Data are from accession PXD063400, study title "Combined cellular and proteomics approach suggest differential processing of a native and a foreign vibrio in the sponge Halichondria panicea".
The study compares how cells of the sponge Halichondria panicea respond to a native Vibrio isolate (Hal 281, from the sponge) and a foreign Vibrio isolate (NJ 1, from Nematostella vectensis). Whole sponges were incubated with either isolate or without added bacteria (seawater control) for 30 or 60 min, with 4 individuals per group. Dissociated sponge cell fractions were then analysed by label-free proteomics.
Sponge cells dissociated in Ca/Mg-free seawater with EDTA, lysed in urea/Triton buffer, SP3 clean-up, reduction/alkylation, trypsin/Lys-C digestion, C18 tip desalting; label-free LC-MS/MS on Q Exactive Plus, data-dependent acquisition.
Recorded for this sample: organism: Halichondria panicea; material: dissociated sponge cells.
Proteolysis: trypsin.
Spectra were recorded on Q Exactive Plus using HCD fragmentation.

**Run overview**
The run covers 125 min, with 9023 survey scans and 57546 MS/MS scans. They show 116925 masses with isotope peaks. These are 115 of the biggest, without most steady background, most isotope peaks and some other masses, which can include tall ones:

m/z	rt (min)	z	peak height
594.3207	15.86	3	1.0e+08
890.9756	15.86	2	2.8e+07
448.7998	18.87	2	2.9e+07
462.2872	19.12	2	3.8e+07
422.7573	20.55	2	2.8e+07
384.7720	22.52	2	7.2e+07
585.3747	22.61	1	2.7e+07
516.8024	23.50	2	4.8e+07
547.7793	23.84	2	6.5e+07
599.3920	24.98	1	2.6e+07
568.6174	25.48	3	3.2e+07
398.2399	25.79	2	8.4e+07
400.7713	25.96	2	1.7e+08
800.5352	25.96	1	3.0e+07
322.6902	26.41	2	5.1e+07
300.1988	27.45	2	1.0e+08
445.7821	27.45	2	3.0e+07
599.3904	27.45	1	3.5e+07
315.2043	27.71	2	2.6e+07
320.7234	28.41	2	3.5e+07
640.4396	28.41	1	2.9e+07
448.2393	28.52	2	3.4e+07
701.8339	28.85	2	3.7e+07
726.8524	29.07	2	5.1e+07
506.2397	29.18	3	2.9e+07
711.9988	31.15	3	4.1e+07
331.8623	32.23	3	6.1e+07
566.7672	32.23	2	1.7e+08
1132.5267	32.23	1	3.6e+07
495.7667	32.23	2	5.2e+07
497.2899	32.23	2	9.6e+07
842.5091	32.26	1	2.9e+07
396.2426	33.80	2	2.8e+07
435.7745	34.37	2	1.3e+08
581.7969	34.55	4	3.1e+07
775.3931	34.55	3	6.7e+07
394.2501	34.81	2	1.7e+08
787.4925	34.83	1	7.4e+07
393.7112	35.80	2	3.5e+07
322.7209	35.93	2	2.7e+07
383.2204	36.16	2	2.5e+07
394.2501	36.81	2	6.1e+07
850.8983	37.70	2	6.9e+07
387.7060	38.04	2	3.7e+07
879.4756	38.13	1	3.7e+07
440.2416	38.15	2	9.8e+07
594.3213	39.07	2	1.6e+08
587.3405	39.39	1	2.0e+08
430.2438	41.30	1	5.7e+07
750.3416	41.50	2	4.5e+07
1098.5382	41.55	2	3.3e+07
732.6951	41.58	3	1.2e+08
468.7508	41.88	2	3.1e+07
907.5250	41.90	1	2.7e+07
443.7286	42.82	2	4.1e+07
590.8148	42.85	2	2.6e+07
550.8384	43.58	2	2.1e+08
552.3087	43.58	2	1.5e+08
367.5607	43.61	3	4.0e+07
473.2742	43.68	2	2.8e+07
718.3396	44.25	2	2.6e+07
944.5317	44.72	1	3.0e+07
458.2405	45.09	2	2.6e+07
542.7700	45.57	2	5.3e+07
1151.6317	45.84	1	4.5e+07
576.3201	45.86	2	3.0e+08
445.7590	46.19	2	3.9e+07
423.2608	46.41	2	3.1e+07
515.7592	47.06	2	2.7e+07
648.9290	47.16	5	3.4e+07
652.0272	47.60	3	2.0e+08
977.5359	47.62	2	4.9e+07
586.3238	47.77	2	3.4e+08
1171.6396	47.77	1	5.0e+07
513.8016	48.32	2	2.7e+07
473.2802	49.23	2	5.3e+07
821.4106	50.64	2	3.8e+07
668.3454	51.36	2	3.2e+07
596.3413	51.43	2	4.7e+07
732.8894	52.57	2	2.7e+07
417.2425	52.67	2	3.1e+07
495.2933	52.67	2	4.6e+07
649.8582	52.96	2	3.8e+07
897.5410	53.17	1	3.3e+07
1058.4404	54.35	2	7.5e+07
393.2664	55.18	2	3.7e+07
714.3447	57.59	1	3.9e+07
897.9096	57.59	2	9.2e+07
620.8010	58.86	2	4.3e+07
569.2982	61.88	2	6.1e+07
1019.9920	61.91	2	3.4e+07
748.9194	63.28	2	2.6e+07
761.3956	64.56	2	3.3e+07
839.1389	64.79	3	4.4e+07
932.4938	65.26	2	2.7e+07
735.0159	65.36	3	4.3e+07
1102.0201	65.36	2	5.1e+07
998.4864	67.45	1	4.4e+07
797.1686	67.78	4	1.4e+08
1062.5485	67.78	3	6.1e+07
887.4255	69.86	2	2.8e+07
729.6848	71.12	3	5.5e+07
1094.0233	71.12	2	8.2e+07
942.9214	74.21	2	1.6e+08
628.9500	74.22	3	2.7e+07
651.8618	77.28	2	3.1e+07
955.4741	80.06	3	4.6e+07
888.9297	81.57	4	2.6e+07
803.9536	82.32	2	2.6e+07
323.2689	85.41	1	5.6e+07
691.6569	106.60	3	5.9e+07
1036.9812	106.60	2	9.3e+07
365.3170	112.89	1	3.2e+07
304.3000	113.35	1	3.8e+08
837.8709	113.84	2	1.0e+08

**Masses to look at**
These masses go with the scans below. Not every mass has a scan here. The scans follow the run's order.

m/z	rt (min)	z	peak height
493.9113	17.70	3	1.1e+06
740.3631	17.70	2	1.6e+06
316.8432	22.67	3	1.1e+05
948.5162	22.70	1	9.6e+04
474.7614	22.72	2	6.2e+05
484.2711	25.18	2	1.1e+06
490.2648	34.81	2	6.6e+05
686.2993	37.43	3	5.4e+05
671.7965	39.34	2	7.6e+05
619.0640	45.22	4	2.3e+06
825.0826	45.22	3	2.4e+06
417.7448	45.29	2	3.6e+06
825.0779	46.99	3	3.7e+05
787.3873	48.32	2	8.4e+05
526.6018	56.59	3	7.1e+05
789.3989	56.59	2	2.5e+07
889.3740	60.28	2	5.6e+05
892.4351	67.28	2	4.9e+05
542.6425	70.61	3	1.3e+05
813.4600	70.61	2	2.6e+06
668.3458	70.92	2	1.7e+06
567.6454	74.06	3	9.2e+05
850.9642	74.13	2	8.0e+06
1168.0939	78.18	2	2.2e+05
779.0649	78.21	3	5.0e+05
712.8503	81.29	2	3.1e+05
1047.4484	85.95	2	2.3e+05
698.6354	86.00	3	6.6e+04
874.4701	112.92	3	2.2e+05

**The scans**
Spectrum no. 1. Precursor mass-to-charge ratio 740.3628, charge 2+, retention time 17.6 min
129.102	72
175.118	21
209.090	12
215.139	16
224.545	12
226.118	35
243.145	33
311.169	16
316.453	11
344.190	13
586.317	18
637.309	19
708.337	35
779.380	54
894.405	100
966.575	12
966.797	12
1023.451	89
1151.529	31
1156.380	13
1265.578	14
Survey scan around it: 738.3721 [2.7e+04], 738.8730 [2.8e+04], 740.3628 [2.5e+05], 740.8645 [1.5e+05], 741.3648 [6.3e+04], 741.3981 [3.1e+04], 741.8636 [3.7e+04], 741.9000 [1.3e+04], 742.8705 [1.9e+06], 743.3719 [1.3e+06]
Ranked matches:
* ITNKEDAANNYAR: 0.99
Peak identities:
y1 175.118
b2 215.139
internal NK 243.145
b3-H2O 311.169
internal TNK 344.190
b5 586.317
y5 637.309
y6 708.337
y7 779.380
y8 894.405
y9 1023.451
y10 1151.529
y11 1265.578

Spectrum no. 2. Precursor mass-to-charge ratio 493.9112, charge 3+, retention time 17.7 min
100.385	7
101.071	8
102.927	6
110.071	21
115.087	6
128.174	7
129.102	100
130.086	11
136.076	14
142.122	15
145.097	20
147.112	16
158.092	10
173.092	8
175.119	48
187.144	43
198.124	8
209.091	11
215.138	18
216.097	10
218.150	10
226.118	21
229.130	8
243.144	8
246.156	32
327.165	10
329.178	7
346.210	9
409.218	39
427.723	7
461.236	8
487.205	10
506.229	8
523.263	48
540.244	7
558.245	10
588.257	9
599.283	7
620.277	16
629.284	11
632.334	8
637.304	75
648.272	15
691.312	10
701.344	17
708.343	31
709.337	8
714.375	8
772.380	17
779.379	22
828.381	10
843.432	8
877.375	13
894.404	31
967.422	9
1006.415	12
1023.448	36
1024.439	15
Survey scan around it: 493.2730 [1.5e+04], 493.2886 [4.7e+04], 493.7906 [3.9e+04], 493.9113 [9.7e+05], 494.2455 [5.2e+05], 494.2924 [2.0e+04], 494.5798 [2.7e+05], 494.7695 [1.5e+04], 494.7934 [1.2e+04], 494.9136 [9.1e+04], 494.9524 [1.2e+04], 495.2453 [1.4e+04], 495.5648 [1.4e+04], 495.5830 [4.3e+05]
Same neutral mass as scan 1, in a different charge state and at about the same time. Recurring here: scan 1's b2, y1, y5, y6, y7, y8 and y9.
Ranked matches:
* ITNKEDAANNYAR: 0.99
Peak identities:
immonium Y 136.076
y1-NH3 158.092
y1 175.119
a2 187.144
b2 215.138
internal TN 216.097
y2-NH3 229.130
internal NK 243.144
y2 246.156
b3 329.178
y3 409.218
y4-NH3 506.229
y4 523.263
y5-NH3 620.277
y5 637.304
y6-NH3 691.312
b6 701.344
y6 708.343
b7 772.380
y7 779.379
y8-NH3 877.375
y8 894.404
y9-NH3 1006.415
y9 1023.448

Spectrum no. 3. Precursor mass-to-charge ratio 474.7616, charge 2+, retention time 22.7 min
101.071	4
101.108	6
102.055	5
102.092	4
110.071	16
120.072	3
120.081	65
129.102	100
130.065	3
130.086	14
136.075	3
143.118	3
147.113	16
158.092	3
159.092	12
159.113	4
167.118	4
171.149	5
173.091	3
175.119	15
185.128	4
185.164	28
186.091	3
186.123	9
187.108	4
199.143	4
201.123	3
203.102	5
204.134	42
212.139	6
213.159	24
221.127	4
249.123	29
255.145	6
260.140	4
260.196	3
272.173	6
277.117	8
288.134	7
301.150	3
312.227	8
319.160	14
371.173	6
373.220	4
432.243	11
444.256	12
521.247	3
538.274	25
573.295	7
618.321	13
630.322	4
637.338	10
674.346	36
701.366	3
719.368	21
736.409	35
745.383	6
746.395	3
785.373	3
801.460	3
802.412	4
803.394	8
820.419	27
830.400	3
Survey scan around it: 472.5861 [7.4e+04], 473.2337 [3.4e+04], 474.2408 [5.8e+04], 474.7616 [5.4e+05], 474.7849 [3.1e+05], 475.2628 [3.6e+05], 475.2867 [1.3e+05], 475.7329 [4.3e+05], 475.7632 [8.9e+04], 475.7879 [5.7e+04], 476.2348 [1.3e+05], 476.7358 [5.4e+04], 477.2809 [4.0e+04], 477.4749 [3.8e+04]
Ranked matches:
* KTTWLDGK: 0.99
Peak identities:
a1 101.108
y1-H2O 129.102
y1-NH3 130.086
y1 147.113
immonium W 159.092
y2-H2O 186.123
y2-NH3 187.108
y2 204.134
b2-H2O 212.139
y3-H2O 301.150
y3 319.160
y4 432.243
y5 618.321
y6-H2O 701.366
y6 719.368
b6 745.383
b7-NH3 785.373
b7 802.412
y7-NH3 803.394
y7 820.419

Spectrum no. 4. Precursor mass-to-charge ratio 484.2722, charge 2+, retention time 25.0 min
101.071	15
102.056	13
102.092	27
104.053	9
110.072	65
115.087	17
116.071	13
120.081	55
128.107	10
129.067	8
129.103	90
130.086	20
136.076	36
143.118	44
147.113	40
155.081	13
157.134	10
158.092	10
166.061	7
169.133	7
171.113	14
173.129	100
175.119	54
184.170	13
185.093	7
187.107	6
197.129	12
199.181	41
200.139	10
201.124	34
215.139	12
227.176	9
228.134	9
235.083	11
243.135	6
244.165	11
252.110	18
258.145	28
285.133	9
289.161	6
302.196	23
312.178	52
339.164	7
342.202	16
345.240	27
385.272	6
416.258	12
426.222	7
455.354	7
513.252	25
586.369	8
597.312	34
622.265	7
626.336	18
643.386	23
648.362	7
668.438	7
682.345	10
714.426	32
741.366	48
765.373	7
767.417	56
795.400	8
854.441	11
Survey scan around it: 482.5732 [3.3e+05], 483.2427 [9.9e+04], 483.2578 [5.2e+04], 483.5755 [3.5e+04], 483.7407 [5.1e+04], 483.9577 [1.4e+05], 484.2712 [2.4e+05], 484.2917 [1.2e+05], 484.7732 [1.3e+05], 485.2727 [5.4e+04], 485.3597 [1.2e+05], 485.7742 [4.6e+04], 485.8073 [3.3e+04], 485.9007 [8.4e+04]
Ranked matches:
* IIDLSHNR: 0.50
* LLDLSHNR: 0.50
Peak identities under the best match:
immonium H 110.072
y1-NH3 158.092
y1 175.119
a2 199.181
b2 227.176
y2 289.161
b3 342.202
y3 426.222
y4 513.252
y5 626.336
y6 741.366
y7 854.441

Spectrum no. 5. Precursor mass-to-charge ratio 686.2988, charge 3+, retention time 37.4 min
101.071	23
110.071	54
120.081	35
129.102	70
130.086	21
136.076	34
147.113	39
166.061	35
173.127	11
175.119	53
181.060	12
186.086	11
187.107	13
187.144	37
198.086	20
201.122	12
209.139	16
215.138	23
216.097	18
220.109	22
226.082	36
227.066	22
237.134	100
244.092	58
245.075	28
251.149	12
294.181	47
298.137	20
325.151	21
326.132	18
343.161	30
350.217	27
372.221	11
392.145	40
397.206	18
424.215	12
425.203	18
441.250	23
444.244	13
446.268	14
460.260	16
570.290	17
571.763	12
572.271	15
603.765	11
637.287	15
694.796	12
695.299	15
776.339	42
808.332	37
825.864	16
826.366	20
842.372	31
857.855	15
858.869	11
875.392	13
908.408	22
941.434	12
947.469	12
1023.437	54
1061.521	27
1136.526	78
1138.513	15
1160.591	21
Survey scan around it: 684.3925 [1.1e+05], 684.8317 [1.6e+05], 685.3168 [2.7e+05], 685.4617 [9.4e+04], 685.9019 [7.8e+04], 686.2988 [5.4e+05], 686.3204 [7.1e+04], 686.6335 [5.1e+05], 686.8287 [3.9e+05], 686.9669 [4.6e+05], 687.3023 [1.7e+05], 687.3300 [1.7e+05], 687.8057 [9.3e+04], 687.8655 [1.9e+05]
Ranked matches:
* QDVVYMDEM(+15.99)AHFDRER: 0.80
* QDVVYM(+15.99)DEMAHFDRER: 0.10
Peak identities under the best match:
a1 101.071
immonium H 110.071
immonium F 120.081
immonium Y 136.076
y1 175.119
a2 216.097
b2-H2O 226.082
b2-NH3 227.066
b2 244.092
b3-H2O 325.151
b3-NH3 326.132
b3 343.161
b4-H2O 424.215
b4-NH3 425.203
y3 460.260
y9(2+) 603.765
y12-CH4SO(2+) 776.339
y12(2+) 808.332

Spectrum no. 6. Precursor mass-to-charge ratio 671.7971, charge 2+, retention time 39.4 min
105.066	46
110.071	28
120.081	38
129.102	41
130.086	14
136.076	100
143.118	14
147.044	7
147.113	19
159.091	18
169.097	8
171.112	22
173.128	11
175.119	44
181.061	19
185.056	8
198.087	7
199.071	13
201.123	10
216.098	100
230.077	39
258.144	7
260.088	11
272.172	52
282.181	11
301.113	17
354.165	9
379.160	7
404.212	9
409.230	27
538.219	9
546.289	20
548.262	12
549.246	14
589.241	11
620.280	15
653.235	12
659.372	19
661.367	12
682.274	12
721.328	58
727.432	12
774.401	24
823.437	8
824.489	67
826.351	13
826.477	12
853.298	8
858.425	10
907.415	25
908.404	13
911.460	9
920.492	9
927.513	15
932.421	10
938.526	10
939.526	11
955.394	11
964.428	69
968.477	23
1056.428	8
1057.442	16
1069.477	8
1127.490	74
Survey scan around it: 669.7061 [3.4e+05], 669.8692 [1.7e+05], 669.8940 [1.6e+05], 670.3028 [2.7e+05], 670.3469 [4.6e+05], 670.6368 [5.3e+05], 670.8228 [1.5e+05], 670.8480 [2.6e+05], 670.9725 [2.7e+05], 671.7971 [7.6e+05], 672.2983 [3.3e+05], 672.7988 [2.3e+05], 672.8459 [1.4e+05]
Ranked matches:
* SQYGWTANMER: 0.99
Peak identities:
immonium Y 136.076
immonium W 159.091
y1 175.119
b2-H2O 198.087
b2-NH3 199.071
b2 216.098
b3 379.160
y4 549.246
y5 620.280
y6 721.328
y7 907.415
y8 964.428
y9 1127.490

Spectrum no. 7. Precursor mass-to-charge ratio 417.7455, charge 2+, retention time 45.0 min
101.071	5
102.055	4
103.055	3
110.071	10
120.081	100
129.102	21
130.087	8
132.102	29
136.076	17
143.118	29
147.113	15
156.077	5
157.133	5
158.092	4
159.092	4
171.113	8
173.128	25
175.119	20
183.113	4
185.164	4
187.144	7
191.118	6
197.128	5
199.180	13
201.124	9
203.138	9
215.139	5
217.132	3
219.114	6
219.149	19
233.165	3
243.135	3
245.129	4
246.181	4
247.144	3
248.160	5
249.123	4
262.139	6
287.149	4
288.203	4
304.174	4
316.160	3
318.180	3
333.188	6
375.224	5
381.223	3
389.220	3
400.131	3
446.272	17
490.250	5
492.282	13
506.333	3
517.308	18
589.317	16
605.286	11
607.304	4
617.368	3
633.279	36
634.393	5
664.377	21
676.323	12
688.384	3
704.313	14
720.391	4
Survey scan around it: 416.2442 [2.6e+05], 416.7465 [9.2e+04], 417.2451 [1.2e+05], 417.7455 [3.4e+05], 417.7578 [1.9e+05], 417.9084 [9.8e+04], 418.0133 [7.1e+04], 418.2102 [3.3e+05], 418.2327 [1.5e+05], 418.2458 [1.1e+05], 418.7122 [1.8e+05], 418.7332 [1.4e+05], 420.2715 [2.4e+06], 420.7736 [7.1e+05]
Ranked matches:
* FAVAKNGK: 0.65
Peak identities:
immonium F 120.081
y1-H2O 129.102
y1-NH3 130.087
y1 147.113
a2 191.118
b2 219.114
b3 318.180
b4 389.220
y4 446.272
b5 517.308
b7 688.384

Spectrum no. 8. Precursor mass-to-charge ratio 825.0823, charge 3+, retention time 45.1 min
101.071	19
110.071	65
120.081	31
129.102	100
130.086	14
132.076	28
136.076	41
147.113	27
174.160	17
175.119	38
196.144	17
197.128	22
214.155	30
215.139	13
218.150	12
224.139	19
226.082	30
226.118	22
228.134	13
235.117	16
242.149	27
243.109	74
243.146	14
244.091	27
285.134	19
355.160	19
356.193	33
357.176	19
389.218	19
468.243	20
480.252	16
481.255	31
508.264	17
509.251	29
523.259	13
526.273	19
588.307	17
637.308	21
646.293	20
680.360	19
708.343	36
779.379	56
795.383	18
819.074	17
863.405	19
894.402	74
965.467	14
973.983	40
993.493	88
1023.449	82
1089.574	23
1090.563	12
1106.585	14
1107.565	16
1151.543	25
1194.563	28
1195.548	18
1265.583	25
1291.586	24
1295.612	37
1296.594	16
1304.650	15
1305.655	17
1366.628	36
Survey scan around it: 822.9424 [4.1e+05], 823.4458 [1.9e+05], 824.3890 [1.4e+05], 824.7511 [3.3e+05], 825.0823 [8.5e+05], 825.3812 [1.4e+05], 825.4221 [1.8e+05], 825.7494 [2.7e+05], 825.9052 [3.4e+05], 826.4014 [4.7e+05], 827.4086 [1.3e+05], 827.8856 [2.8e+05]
Ranked matches:
* QLFHPEQLITNKEDAANNYAR via the M+1 peak: 0.99
Peak identities:
a1 101.071
immonium H 110.071
immonium F 120.081
immonium Y 136.076
y1 175.119
internal IT-H2O 197.128
a2 214.155
internal IT 215.139
b2-H2O 224.139
internal HP 235.117
b2 242.149
internal NK 243.146
internal FH 285.134
internal PEQ 355.160
b3 389.218
internal PEQL 468.243
b4-H2O 508.264
b4-NH3 509.251
y4 523.259
b4 526.273
y5 637.308
y6 708.343
y7 779.379
parent-NH3(3+) 819.074
b7-NH3 863.405
y8 894.402
y17-NH3(2+) 965.467
y17(2+) 973.983
y9 1023.449
b9-NH3 1089.574
b9 1106.585
y10 1151.543
y11 1265.583
b11-NH3 1304.650
b11-NH3 iso1 1305.655
y12 1366.628

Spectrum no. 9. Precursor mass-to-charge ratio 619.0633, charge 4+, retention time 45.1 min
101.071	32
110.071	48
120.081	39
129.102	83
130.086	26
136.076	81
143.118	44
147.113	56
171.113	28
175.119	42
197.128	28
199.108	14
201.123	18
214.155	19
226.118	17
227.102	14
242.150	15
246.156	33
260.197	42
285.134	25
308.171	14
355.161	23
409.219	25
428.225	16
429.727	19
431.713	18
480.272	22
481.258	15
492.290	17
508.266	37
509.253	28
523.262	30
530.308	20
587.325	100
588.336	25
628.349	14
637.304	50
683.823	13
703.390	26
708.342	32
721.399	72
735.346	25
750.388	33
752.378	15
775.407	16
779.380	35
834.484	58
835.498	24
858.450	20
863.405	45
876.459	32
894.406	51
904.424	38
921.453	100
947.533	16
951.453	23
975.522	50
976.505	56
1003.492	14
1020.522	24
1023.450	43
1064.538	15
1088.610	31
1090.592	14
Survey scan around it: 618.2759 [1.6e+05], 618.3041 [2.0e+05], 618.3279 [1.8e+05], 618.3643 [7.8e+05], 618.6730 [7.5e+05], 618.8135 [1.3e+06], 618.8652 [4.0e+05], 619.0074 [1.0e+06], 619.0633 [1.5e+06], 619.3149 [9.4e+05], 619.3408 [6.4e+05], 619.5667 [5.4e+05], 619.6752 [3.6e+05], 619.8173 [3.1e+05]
Ranked matches:
* QLFHPEQLITNKEDAANNYAR via the M+1 peak: 0.98
Peak identities:
a1 101.071
immonium H 110.071
immonium F 120.081
immonium Y 136.076
y1 175.119
internal PE-CO 199.108
a2 214.155
internal PE 227.102
b2 242.150
y2 246.156
internal FH 285.134
internal PEQ 355.161
y3 409.219
b7-H2O(2+) 431.713
b4-H2O 508.266
b4-NH3 509.253
y4 523.262
y5 637.304
y12(2+) 683.823
y6 708.342
b6-NH3 735.346
b6 752.378
y7 779.380
b7-NH3 863.405
y8 894.406
y9 1023.450

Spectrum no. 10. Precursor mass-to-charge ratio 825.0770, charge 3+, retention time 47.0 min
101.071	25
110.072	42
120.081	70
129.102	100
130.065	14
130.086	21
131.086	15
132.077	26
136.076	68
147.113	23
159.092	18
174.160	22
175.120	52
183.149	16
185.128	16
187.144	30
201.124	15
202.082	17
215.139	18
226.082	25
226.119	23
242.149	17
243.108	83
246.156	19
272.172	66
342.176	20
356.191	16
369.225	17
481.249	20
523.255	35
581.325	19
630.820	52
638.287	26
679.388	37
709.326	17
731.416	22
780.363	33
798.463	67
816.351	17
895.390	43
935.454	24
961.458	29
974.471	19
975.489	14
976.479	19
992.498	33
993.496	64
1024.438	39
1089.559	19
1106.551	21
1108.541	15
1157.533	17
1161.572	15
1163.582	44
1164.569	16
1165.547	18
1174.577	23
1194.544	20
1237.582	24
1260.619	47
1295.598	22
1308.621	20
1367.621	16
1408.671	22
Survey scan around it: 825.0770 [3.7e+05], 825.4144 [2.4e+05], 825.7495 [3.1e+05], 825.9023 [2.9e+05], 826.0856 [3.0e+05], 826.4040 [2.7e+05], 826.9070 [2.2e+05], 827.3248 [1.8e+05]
Relative to scan 2, this peptide measures about 993.50 Da heavier. Recurring here: that scan's y1, y2 and y4.
Ranked matches:
* QLFHPEQLITNKEDAAN(+0.98)NYAR: 0.98
Peak identities:
a1 101.071
immonium H 110.072
immonium F 120.081
immonium Y 136.076
y1 175.120
b2 242.149
y2 246.156
y4 523.255
internal PEQLI 581.325
y5 638.287
y6 709.326
y7 780.363
y8 895.390
y17(2+) 974.471
b8-NH3 976.479
y9 1024.438
b9-NH3 1089.559
y20-NH3(2+) 1164.569
y12 1367.621

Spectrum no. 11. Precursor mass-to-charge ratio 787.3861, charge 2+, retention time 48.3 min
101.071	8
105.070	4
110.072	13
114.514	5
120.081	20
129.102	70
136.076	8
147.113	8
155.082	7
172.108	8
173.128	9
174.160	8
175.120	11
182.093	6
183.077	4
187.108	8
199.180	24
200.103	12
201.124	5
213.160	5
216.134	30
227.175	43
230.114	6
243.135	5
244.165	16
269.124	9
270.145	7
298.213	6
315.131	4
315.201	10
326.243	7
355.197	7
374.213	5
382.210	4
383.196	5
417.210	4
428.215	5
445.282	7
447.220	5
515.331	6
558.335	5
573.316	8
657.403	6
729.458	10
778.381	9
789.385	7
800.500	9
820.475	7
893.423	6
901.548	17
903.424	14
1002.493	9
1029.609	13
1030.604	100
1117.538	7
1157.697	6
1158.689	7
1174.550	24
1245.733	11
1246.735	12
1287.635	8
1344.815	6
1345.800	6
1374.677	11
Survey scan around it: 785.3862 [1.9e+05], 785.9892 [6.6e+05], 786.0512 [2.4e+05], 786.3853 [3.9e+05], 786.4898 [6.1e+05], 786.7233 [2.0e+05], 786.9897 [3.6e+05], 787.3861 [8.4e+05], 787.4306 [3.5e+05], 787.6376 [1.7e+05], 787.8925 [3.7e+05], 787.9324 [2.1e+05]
Ranked matches:
* QATVGDVNTDRPGML: 0.99
Peak identities:
a1 101.071
a2 172.108
b2-H2O 182.093
b2-NH3 183.077
b2 200.103
b4-H2O 382.210
b4-NH3 383.196
y4 417.210
y5 573.316
parent-H2O(2+) 778.381
y7 789.385
y8 903.424
y9 1002.493
y10 1117.538
y11 1174.550
y13 1374.677

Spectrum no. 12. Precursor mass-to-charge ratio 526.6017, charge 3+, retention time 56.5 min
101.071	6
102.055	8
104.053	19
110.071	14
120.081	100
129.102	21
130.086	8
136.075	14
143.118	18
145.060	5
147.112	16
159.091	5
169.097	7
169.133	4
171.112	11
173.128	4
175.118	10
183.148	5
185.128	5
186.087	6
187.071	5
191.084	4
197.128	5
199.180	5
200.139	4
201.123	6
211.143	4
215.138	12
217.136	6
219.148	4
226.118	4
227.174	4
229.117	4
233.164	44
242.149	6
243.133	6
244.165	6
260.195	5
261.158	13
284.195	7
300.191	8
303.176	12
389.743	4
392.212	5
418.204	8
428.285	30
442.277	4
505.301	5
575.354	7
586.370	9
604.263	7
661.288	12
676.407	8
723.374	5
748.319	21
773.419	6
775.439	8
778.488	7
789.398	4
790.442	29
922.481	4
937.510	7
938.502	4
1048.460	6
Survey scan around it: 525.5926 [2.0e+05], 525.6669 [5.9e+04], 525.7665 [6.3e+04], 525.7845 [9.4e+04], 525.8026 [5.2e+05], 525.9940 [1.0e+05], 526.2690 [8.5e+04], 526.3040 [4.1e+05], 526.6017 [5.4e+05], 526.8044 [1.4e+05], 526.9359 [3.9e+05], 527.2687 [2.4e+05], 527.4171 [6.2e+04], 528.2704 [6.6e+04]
Ranked matches:
* GLLFVGSGVSGGEDGAR: 0.99
Peak identities:
immonium E 102.055
immonium F 120.081
a2 143.118
b2 171.112
y1 175.118
b3 284.195
y3 303.176
y4 418.204
y6 604.263
y7 661.288
y8 748.319
parent(2+) 789.398
y12 1048.460

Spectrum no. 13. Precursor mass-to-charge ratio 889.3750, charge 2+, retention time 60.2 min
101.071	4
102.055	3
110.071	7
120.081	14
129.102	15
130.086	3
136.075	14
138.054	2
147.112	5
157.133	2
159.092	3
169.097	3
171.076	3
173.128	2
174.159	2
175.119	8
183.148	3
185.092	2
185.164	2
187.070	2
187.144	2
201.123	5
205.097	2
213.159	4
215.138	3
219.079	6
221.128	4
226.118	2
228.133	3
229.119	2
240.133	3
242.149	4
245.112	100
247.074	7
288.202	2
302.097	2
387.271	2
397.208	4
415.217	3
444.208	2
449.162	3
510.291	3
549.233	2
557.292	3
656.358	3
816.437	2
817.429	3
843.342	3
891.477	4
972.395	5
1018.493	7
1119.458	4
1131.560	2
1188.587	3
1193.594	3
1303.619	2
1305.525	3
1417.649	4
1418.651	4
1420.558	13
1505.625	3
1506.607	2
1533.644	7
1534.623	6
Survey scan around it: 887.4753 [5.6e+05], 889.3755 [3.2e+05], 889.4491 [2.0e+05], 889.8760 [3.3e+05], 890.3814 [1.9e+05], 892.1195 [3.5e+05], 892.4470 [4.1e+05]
Ranked matches:
* KDDGTYYEFGEDIPE: 0.99
Peak identities:
immonium E 102.055
immonium F 120.081
immonium Y 136.075
internal GE 187.070
internal DI-CO 201.123
internal FG 205.097
b2-H2O 226.118
internal DI 229.119
y2 245.112
internal GED 302.097
b7 843.342
b8 972.395
b9 1119.458
b11 1305.525
b12 1420.558
b13 1533.644
y13 1534.623

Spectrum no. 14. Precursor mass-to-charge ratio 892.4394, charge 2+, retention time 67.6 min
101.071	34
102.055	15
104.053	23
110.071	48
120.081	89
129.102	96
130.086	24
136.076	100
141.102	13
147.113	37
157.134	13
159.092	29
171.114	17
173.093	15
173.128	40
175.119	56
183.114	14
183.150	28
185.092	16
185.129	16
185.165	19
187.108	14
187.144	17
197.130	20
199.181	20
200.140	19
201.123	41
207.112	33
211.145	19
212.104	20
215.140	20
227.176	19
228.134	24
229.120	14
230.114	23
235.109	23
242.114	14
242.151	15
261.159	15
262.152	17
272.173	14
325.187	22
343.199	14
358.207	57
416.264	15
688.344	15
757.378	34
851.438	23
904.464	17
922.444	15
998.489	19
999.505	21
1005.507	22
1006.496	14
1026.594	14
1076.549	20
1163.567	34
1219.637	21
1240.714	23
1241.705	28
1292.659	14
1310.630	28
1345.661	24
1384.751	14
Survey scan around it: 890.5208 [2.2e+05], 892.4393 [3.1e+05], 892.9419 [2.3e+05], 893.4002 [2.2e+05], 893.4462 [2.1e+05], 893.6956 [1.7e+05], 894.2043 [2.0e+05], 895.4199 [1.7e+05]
Ranked matches:
* QTLMFSATFPEEVQR: 0.99
Peak identities:
a1 101.071
immonium E 102.055
immonium M 104.053
immonium F 120.081
y1 175.119
b2-H2O 212.104
b2 230.114
b3-H2O 325.187
b3 343.199
y6 757.378
y7 904.464
y8 1005.507
y9 1076.549
y10 1163.567
y11 1310.630

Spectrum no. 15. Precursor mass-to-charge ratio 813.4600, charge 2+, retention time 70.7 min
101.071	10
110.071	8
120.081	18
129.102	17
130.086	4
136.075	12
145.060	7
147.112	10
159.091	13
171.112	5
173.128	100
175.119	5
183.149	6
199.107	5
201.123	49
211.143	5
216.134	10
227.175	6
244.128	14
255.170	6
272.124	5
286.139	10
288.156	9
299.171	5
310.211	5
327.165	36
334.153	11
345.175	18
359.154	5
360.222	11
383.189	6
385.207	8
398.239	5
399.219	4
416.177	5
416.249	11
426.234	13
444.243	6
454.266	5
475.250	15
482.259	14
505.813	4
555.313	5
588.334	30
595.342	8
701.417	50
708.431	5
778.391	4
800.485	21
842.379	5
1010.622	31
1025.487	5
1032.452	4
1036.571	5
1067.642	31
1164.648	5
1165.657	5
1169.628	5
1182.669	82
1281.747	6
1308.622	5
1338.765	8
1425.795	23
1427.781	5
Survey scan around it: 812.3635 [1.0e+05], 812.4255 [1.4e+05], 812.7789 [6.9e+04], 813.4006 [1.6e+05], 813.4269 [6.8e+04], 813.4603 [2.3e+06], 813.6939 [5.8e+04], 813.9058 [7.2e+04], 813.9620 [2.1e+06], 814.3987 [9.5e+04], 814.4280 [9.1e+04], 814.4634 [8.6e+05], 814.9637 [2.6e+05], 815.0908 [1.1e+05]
Ranked matches:
* TVSGVN(+0.98)GPLVILDNVK: 0.99
Peak identities:
y1-H2O 129.102
y1-NH3 130.086
internal SG 145.060
y1 147.112
a2 173.128
internal PL-CO 183.149
b2 201.123
internal PL 211.143
internal IL 227.175
internal VSG 244.128
internal GVN(+0.98) 272.124
b3 288.156
internal PLV 310.211
b4-H2O 327.165
b4 345.175
internal SGVN(+0.98) 359.154
y3 360.222
internal N(+0.98)GPL 383.189
a5 416.249
b5-H2O 426.234
b5 444.243
y4 475.250
y9(2+) 505.813
y5 588.334
y6 701.417
y7 800.485
y9 1010.622
y10 1067.642
y11-H2O 1164.648
y11-H2O iso1 1165.657
y11 1182.669
y12 1281.747
y13 1338.765
y14 1425.795

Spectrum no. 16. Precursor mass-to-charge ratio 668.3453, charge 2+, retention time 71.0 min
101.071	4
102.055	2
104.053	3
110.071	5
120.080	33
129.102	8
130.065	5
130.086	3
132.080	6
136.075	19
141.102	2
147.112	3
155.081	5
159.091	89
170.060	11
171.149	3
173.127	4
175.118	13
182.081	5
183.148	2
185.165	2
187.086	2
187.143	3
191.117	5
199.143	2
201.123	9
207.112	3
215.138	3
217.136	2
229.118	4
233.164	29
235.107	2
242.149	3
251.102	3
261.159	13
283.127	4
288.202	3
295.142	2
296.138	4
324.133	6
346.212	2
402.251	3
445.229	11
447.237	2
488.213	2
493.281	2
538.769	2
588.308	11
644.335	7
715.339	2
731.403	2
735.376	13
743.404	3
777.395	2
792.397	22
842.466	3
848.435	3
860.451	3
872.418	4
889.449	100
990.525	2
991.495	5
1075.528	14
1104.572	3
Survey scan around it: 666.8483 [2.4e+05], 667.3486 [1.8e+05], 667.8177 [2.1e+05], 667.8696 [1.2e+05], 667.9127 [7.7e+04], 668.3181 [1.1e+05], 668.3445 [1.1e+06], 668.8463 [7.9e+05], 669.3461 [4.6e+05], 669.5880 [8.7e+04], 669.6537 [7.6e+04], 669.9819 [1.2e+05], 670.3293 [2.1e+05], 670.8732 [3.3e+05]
Ranked matches:
* FLWPGFGENIR: 0.99
Peak identities:
immonium E 102.055
immonium F 120.080
internal PG 155.081
immonium W 159.091
y1 175.118
a2 233.164
b2 261.159
y2 288.202
y8(2+) 445.229
b3 447.237
internal PGFGE 488.213
y5 588.308
y6 735.376
y7 792.397
y8-NH3 872.418
y8 889.449
y9 1075.528

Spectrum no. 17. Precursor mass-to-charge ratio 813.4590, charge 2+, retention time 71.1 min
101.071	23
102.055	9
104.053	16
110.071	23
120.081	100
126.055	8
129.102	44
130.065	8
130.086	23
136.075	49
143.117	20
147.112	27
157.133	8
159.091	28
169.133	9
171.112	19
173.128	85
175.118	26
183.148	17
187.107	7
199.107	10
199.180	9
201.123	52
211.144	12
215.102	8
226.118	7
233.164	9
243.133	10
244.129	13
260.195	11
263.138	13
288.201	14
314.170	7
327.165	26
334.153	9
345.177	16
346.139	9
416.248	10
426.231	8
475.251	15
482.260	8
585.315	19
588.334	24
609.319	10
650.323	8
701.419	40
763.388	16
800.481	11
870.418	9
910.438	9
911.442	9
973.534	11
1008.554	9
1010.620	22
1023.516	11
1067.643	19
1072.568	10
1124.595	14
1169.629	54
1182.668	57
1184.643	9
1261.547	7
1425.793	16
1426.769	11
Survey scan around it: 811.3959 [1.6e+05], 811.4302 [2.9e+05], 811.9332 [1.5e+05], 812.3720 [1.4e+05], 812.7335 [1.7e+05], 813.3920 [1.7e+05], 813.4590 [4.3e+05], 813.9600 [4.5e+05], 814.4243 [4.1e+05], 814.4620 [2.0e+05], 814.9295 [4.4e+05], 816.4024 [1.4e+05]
The same precursor as scan 15 and at about the same time. The peaks in common include that scan's y4, y5, y6, y7, y9, y10, y11 and y14.
Ranked matches:
* TVSGVN(+0.98)GPLVILDNVK: 0.99
Peak identities:
y1-H2O 129.102
y1-NH3 130.086
y1 147.112
a2 173.128
b2 201.123
internal VSG-H2O 226.118
internal VSG 244.129
b4-H2O 327.165
b4 345.177
b5-H2O 426.231
y4 475.251
y5 588.334
y6 701.419
y7 800.481
y9 1010.620
y10 1067.643
y11 1182.668
y14 1425.793

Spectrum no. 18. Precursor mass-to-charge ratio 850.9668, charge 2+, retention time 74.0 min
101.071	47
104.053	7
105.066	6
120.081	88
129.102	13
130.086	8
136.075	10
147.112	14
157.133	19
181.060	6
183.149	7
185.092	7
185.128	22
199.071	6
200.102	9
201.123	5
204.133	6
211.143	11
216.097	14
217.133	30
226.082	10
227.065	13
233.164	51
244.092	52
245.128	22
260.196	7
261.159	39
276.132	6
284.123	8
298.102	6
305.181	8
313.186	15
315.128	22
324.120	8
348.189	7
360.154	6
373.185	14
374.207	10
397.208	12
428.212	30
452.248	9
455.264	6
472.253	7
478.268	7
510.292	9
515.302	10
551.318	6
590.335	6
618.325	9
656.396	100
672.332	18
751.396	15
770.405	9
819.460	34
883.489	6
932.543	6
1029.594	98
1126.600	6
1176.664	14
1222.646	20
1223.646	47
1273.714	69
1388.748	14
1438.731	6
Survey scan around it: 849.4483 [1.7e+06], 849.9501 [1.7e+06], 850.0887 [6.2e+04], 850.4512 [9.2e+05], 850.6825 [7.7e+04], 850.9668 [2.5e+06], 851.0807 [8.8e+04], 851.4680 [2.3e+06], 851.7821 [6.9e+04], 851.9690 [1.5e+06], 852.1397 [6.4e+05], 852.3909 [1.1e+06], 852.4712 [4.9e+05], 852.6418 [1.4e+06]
Ranked matches:
* LAQDPFPLYPGEILK: 0.99
Peak identities:
immonium Q 101.071
immonium F 120.081
y1-H2O 129.102
y1-NH3 130.086
immonium Y 136.075
y1 147.112
a2 157.133
internal PL-CO 183.149
b2 185.128
internal AQ 200.102
internal PL 211.143
internal QD-CO 216.097
internal PF-CO 217.133
internal QD 244.092
internal PF 245.128
y2 260.196
internal PGE 284.123
b3 313.186
internal AQD 315.128
internal DPF 360.154
internal PLY 374.207
internal PGEI 397.208
b4 428.212
internal PFPL 455.264
internal PGEIL 510.292
y9(2+) 515.302
internal PFPLY 618.325
y6 656.396
b6 672.332
y7 819.460
y8 932.543
y9 1029.594
y10 1176.664
y11 1273.714
y12 1388.748

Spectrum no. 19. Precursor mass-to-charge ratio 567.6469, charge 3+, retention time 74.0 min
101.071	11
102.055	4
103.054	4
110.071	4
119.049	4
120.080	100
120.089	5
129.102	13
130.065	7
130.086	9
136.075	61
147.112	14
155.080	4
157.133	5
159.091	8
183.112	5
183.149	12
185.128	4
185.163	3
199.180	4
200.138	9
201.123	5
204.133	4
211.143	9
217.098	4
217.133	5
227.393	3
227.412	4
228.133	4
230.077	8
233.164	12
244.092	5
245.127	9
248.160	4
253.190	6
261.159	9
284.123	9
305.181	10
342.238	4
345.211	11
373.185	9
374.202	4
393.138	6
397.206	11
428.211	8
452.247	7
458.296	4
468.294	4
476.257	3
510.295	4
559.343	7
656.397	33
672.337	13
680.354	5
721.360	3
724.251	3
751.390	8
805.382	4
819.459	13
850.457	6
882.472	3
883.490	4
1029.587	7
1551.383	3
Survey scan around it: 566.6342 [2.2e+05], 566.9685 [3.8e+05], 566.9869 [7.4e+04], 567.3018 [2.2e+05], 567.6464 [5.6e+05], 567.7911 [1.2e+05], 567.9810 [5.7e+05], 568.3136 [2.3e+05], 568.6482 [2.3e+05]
The same neutral mass as scan 18, in a different charge state and at about the same time. Recurring here: scan 18's b2, b4, b6, y1, y6, y7 and y9.
Ranked matches:
* LAQDPFPLYPGEILK: 0.99
Peak identities:
immonium Q 101.071
immonium E 102.055
immonium F 120.080
y1-H2O 129.102
y1-NH3 130.086
immonium Y 136.075
y1 147.112
internal PG 155.080
a2 157.133
internal PL-CO 183.149
b2 185.128
internal PL 211.143
internal PF-CO 217.133
internal QD 244.092
internal PF 245.127
internal PGE 284.123
internal PGEI 397.206
b4 428.211
internal PGEIL 510.295
y5 559.343
y6 656.397
b6 672.337
y7 819.459
b8 882.472
y9 1029.587

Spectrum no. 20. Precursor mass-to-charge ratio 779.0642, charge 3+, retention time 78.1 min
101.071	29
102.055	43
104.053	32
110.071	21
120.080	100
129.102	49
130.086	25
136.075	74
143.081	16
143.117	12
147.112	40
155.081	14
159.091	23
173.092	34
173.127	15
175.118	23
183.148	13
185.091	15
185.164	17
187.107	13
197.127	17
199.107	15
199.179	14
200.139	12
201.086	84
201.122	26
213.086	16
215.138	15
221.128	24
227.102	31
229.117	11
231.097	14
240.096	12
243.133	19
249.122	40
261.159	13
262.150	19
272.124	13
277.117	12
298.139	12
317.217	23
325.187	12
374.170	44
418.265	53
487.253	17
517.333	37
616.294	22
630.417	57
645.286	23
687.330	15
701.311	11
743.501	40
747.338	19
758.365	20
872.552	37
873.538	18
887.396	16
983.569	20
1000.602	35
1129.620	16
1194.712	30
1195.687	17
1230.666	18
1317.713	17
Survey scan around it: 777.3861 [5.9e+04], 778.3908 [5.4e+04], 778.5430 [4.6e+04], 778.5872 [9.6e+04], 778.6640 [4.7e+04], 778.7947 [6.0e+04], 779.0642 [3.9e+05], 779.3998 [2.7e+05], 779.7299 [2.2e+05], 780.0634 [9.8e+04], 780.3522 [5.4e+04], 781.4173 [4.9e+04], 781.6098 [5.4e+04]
Ranked matches:
* AEAPEFVEM(+15.99)SVEQEILVTGIK: 0.99
Peak identities:
immonium Q 101.071
immonium E 102.055
immonium M 104.053
immonium F 120.080
y1-H2O 129.102
y1-NH3 130.086
y1 147.112
a2 173.092
internal SV 187.107
internal PE-CO 199.107
b2 201.086
y4-NH3(2+) 201.122
internal EI-CO 215.138
internal PE 227.102
internal VE 229.117
internal EI 243.133
internal EF-CO 249.122
b3 272.124
internal EF 277.117
internal EAP 298.139
y3 317.217
internal PEF 374.170
y4 418.265
y5 517.333
y6 630.417
b6 645.286
y7 743.501
y9-NH3 983.569
y9 1000.602

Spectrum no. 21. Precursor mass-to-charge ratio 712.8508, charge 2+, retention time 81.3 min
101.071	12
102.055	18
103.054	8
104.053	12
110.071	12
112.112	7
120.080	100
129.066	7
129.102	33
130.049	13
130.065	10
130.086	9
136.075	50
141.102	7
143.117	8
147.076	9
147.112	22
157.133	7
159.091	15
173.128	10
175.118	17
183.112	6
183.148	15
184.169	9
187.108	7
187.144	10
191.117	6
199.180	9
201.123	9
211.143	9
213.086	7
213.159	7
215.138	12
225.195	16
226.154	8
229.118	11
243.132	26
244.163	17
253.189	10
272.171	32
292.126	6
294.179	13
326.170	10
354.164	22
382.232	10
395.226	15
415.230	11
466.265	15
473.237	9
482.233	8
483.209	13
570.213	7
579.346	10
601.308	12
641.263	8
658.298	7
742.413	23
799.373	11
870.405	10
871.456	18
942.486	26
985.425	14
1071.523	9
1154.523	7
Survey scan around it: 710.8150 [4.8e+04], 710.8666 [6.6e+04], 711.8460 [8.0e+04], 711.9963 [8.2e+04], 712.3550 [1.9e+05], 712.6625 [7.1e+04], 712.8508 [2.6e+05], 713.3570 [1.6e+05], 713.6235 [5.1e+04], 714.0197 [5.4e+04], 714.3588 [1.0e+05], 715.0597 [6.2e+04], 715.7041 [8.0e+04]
Ranked matches:
* (-17.03)-QELEAEYLATFK: 0.99
Peak identities:
immonium Q 101.071
immonium E 102.055
immonium F 120.080
y1-H2O 129.102
y1-NH3 130.086
immonium Y 136.075
y1 147.112
a2 213.086
y2 294.179
a3 326.170
b3 354.164
y3 395.226
y4 466.265
b4 483.209
y5 579.346
y6 742.413
y7 871.456
y8 942.486
y9 1071.523

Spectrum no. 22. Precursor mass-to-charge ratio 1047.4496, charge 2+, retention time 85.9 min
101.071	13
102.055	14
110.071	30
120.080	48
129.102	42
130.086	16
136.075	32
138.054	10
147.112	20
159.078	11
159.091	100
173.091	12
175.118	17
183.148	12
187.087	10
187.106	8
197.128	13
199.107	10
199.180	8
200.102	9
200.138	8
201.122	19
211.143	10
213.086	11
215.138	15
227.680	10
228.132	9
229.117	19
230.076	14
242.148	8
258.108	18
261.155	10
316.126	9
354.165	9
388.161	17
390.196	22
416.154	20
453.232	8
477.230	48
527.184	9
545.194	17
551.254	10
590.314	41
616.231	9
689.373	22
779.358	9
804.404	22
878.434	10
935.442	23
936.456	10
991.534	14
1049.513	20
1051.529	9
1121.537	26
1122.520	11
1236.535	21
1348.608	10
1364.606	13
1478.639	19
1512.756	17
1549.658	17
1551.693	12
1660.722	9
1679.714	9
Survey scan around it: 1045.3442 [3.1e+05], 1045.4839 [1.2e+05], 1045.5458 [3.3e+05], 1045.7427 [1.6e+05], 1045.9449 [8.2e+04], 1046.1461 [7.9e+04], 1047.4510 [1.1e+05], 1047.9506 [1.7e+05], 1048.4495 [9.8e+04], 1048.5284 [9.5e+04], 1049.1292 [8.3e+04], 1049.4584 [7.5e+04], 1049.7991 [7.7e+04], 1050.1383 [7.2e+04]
Ranked matches:
* EGGWDAQNDWMDVLSGGEK: 0.98
Peak identities:
immonium Q 101.071
a1 102.055
y1-H2O 129.102
y1-NH3 130.086
y1 147.112
a2 159.078
immonium W 159.091
y4 390.196
internal NDW 416.154
y5 477.230
b5-H2O 527.184
b5 545.194
y6 590.314
b6 616.231
y7 689.373
y8 804.404
y9 935.442
y10 1121.537
y11 1236.535
y13 1478.639
y14 1549.658

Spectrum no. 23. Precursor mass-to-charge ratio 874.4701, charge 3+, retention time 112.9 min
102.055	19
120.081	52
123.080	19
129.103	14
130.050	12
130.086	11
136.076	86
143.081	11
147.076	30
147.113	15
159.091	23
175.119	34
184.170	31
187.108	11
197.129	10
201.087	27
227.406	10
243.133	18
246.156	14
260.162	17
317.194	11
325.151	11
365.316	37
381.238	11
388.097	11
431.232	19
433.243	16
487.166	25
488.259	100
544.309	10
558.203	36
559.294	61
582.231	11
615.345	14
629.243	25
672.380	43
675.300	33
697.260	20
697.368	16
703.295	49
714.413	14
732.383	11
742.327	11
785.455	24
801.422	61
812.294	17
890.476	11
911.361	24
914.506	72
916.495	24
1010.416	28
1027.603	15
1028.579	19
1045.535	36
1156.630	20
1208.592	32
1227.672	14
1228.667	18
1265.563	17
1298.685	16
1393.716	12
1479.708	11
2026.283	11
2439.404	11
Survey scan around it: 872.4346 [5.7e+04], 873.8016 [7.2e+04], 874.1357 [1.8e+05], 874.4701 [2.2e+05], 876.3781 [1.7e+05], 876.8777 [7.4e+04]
Ranked matches:
* APVYLAAVM(+15.99)EYLAAEVLELAGNAAR: 0.90
Peak identities:
immonium E 102.055
immonium Y 136.076
y1 175.119
y2 246.156
y3 317.194
b4 431.232
y5 488.259
b5 544.309
y6 559.294
b6 615.345
y7 672.380
b8 785.455
y8 801.422
y9 914.506

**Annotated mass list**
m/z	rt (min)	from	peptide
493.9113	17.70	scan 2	ITNKEDAANNYAR
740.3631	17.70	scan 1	ITNKEDAANNYAR
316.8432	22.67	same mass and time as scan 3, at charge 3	KTTWLDGK
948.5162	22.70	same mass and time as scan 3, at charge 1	KTTWLDGK
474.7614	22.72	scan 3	KTTWLDGK
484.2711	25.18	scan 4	IIDLSHNR (I or L uncertain)
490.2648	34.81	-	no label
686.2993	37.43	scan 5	QDVVYMDEM(+15.99)AHFDRER (site uncertain)
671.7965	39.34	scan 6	SQYGWTANMER
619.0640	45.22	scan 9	QLFHPEQLITNKEDAANNYAR via the M+1 peak
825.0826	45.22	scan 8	QLFHPEQLITNKEDAANNYAR via the M+1 peak
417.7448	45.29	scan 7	FAVAKNGK (uncertain)
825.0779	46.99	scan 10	QLFHPEQLITNKEDAAN(+0.98)NYAR
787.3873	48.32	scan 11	QATVGDVNTDRPGML
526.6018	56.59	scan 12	GLLFVGSGVSGGEDGAR
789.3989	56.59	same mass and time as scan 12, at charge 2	GLLFVGSGVSGGEDGAR
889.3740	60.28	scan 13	KDDGTYYEFGEDIPE
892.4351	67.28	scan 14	QTLMFSATFPEEVQR
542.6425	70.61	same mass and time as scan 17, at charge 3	TVSGVN(+0.98)GPLVILDNVK
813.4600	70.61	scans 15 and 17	TVSGVN(+0.98)GPLVILDNVK
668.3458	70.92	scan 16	FLWPGFGENIR
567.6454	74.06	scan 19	LAQDPFPLYPGEILK
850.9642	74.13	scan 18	LAQDPFPLYPGEILK
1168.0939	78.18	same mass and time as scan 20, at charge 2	AEAPEFVEM(+15.99)SVEQEILVTGIK
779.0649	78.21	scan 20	AEAPEFVEM(+15.99)SVEQEILVTGIK
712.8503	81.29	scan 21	(-17.03)-QELEAEYLATFK
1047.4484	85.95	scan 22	EGGWDAQNDWMDVLSGGEK
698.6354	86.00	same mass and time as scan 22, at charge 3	EGGWDAQNDWMDVLSGGEK
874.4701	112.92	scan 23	APVYLAAVM(+15.99)EYLAAEVLELAGNAAR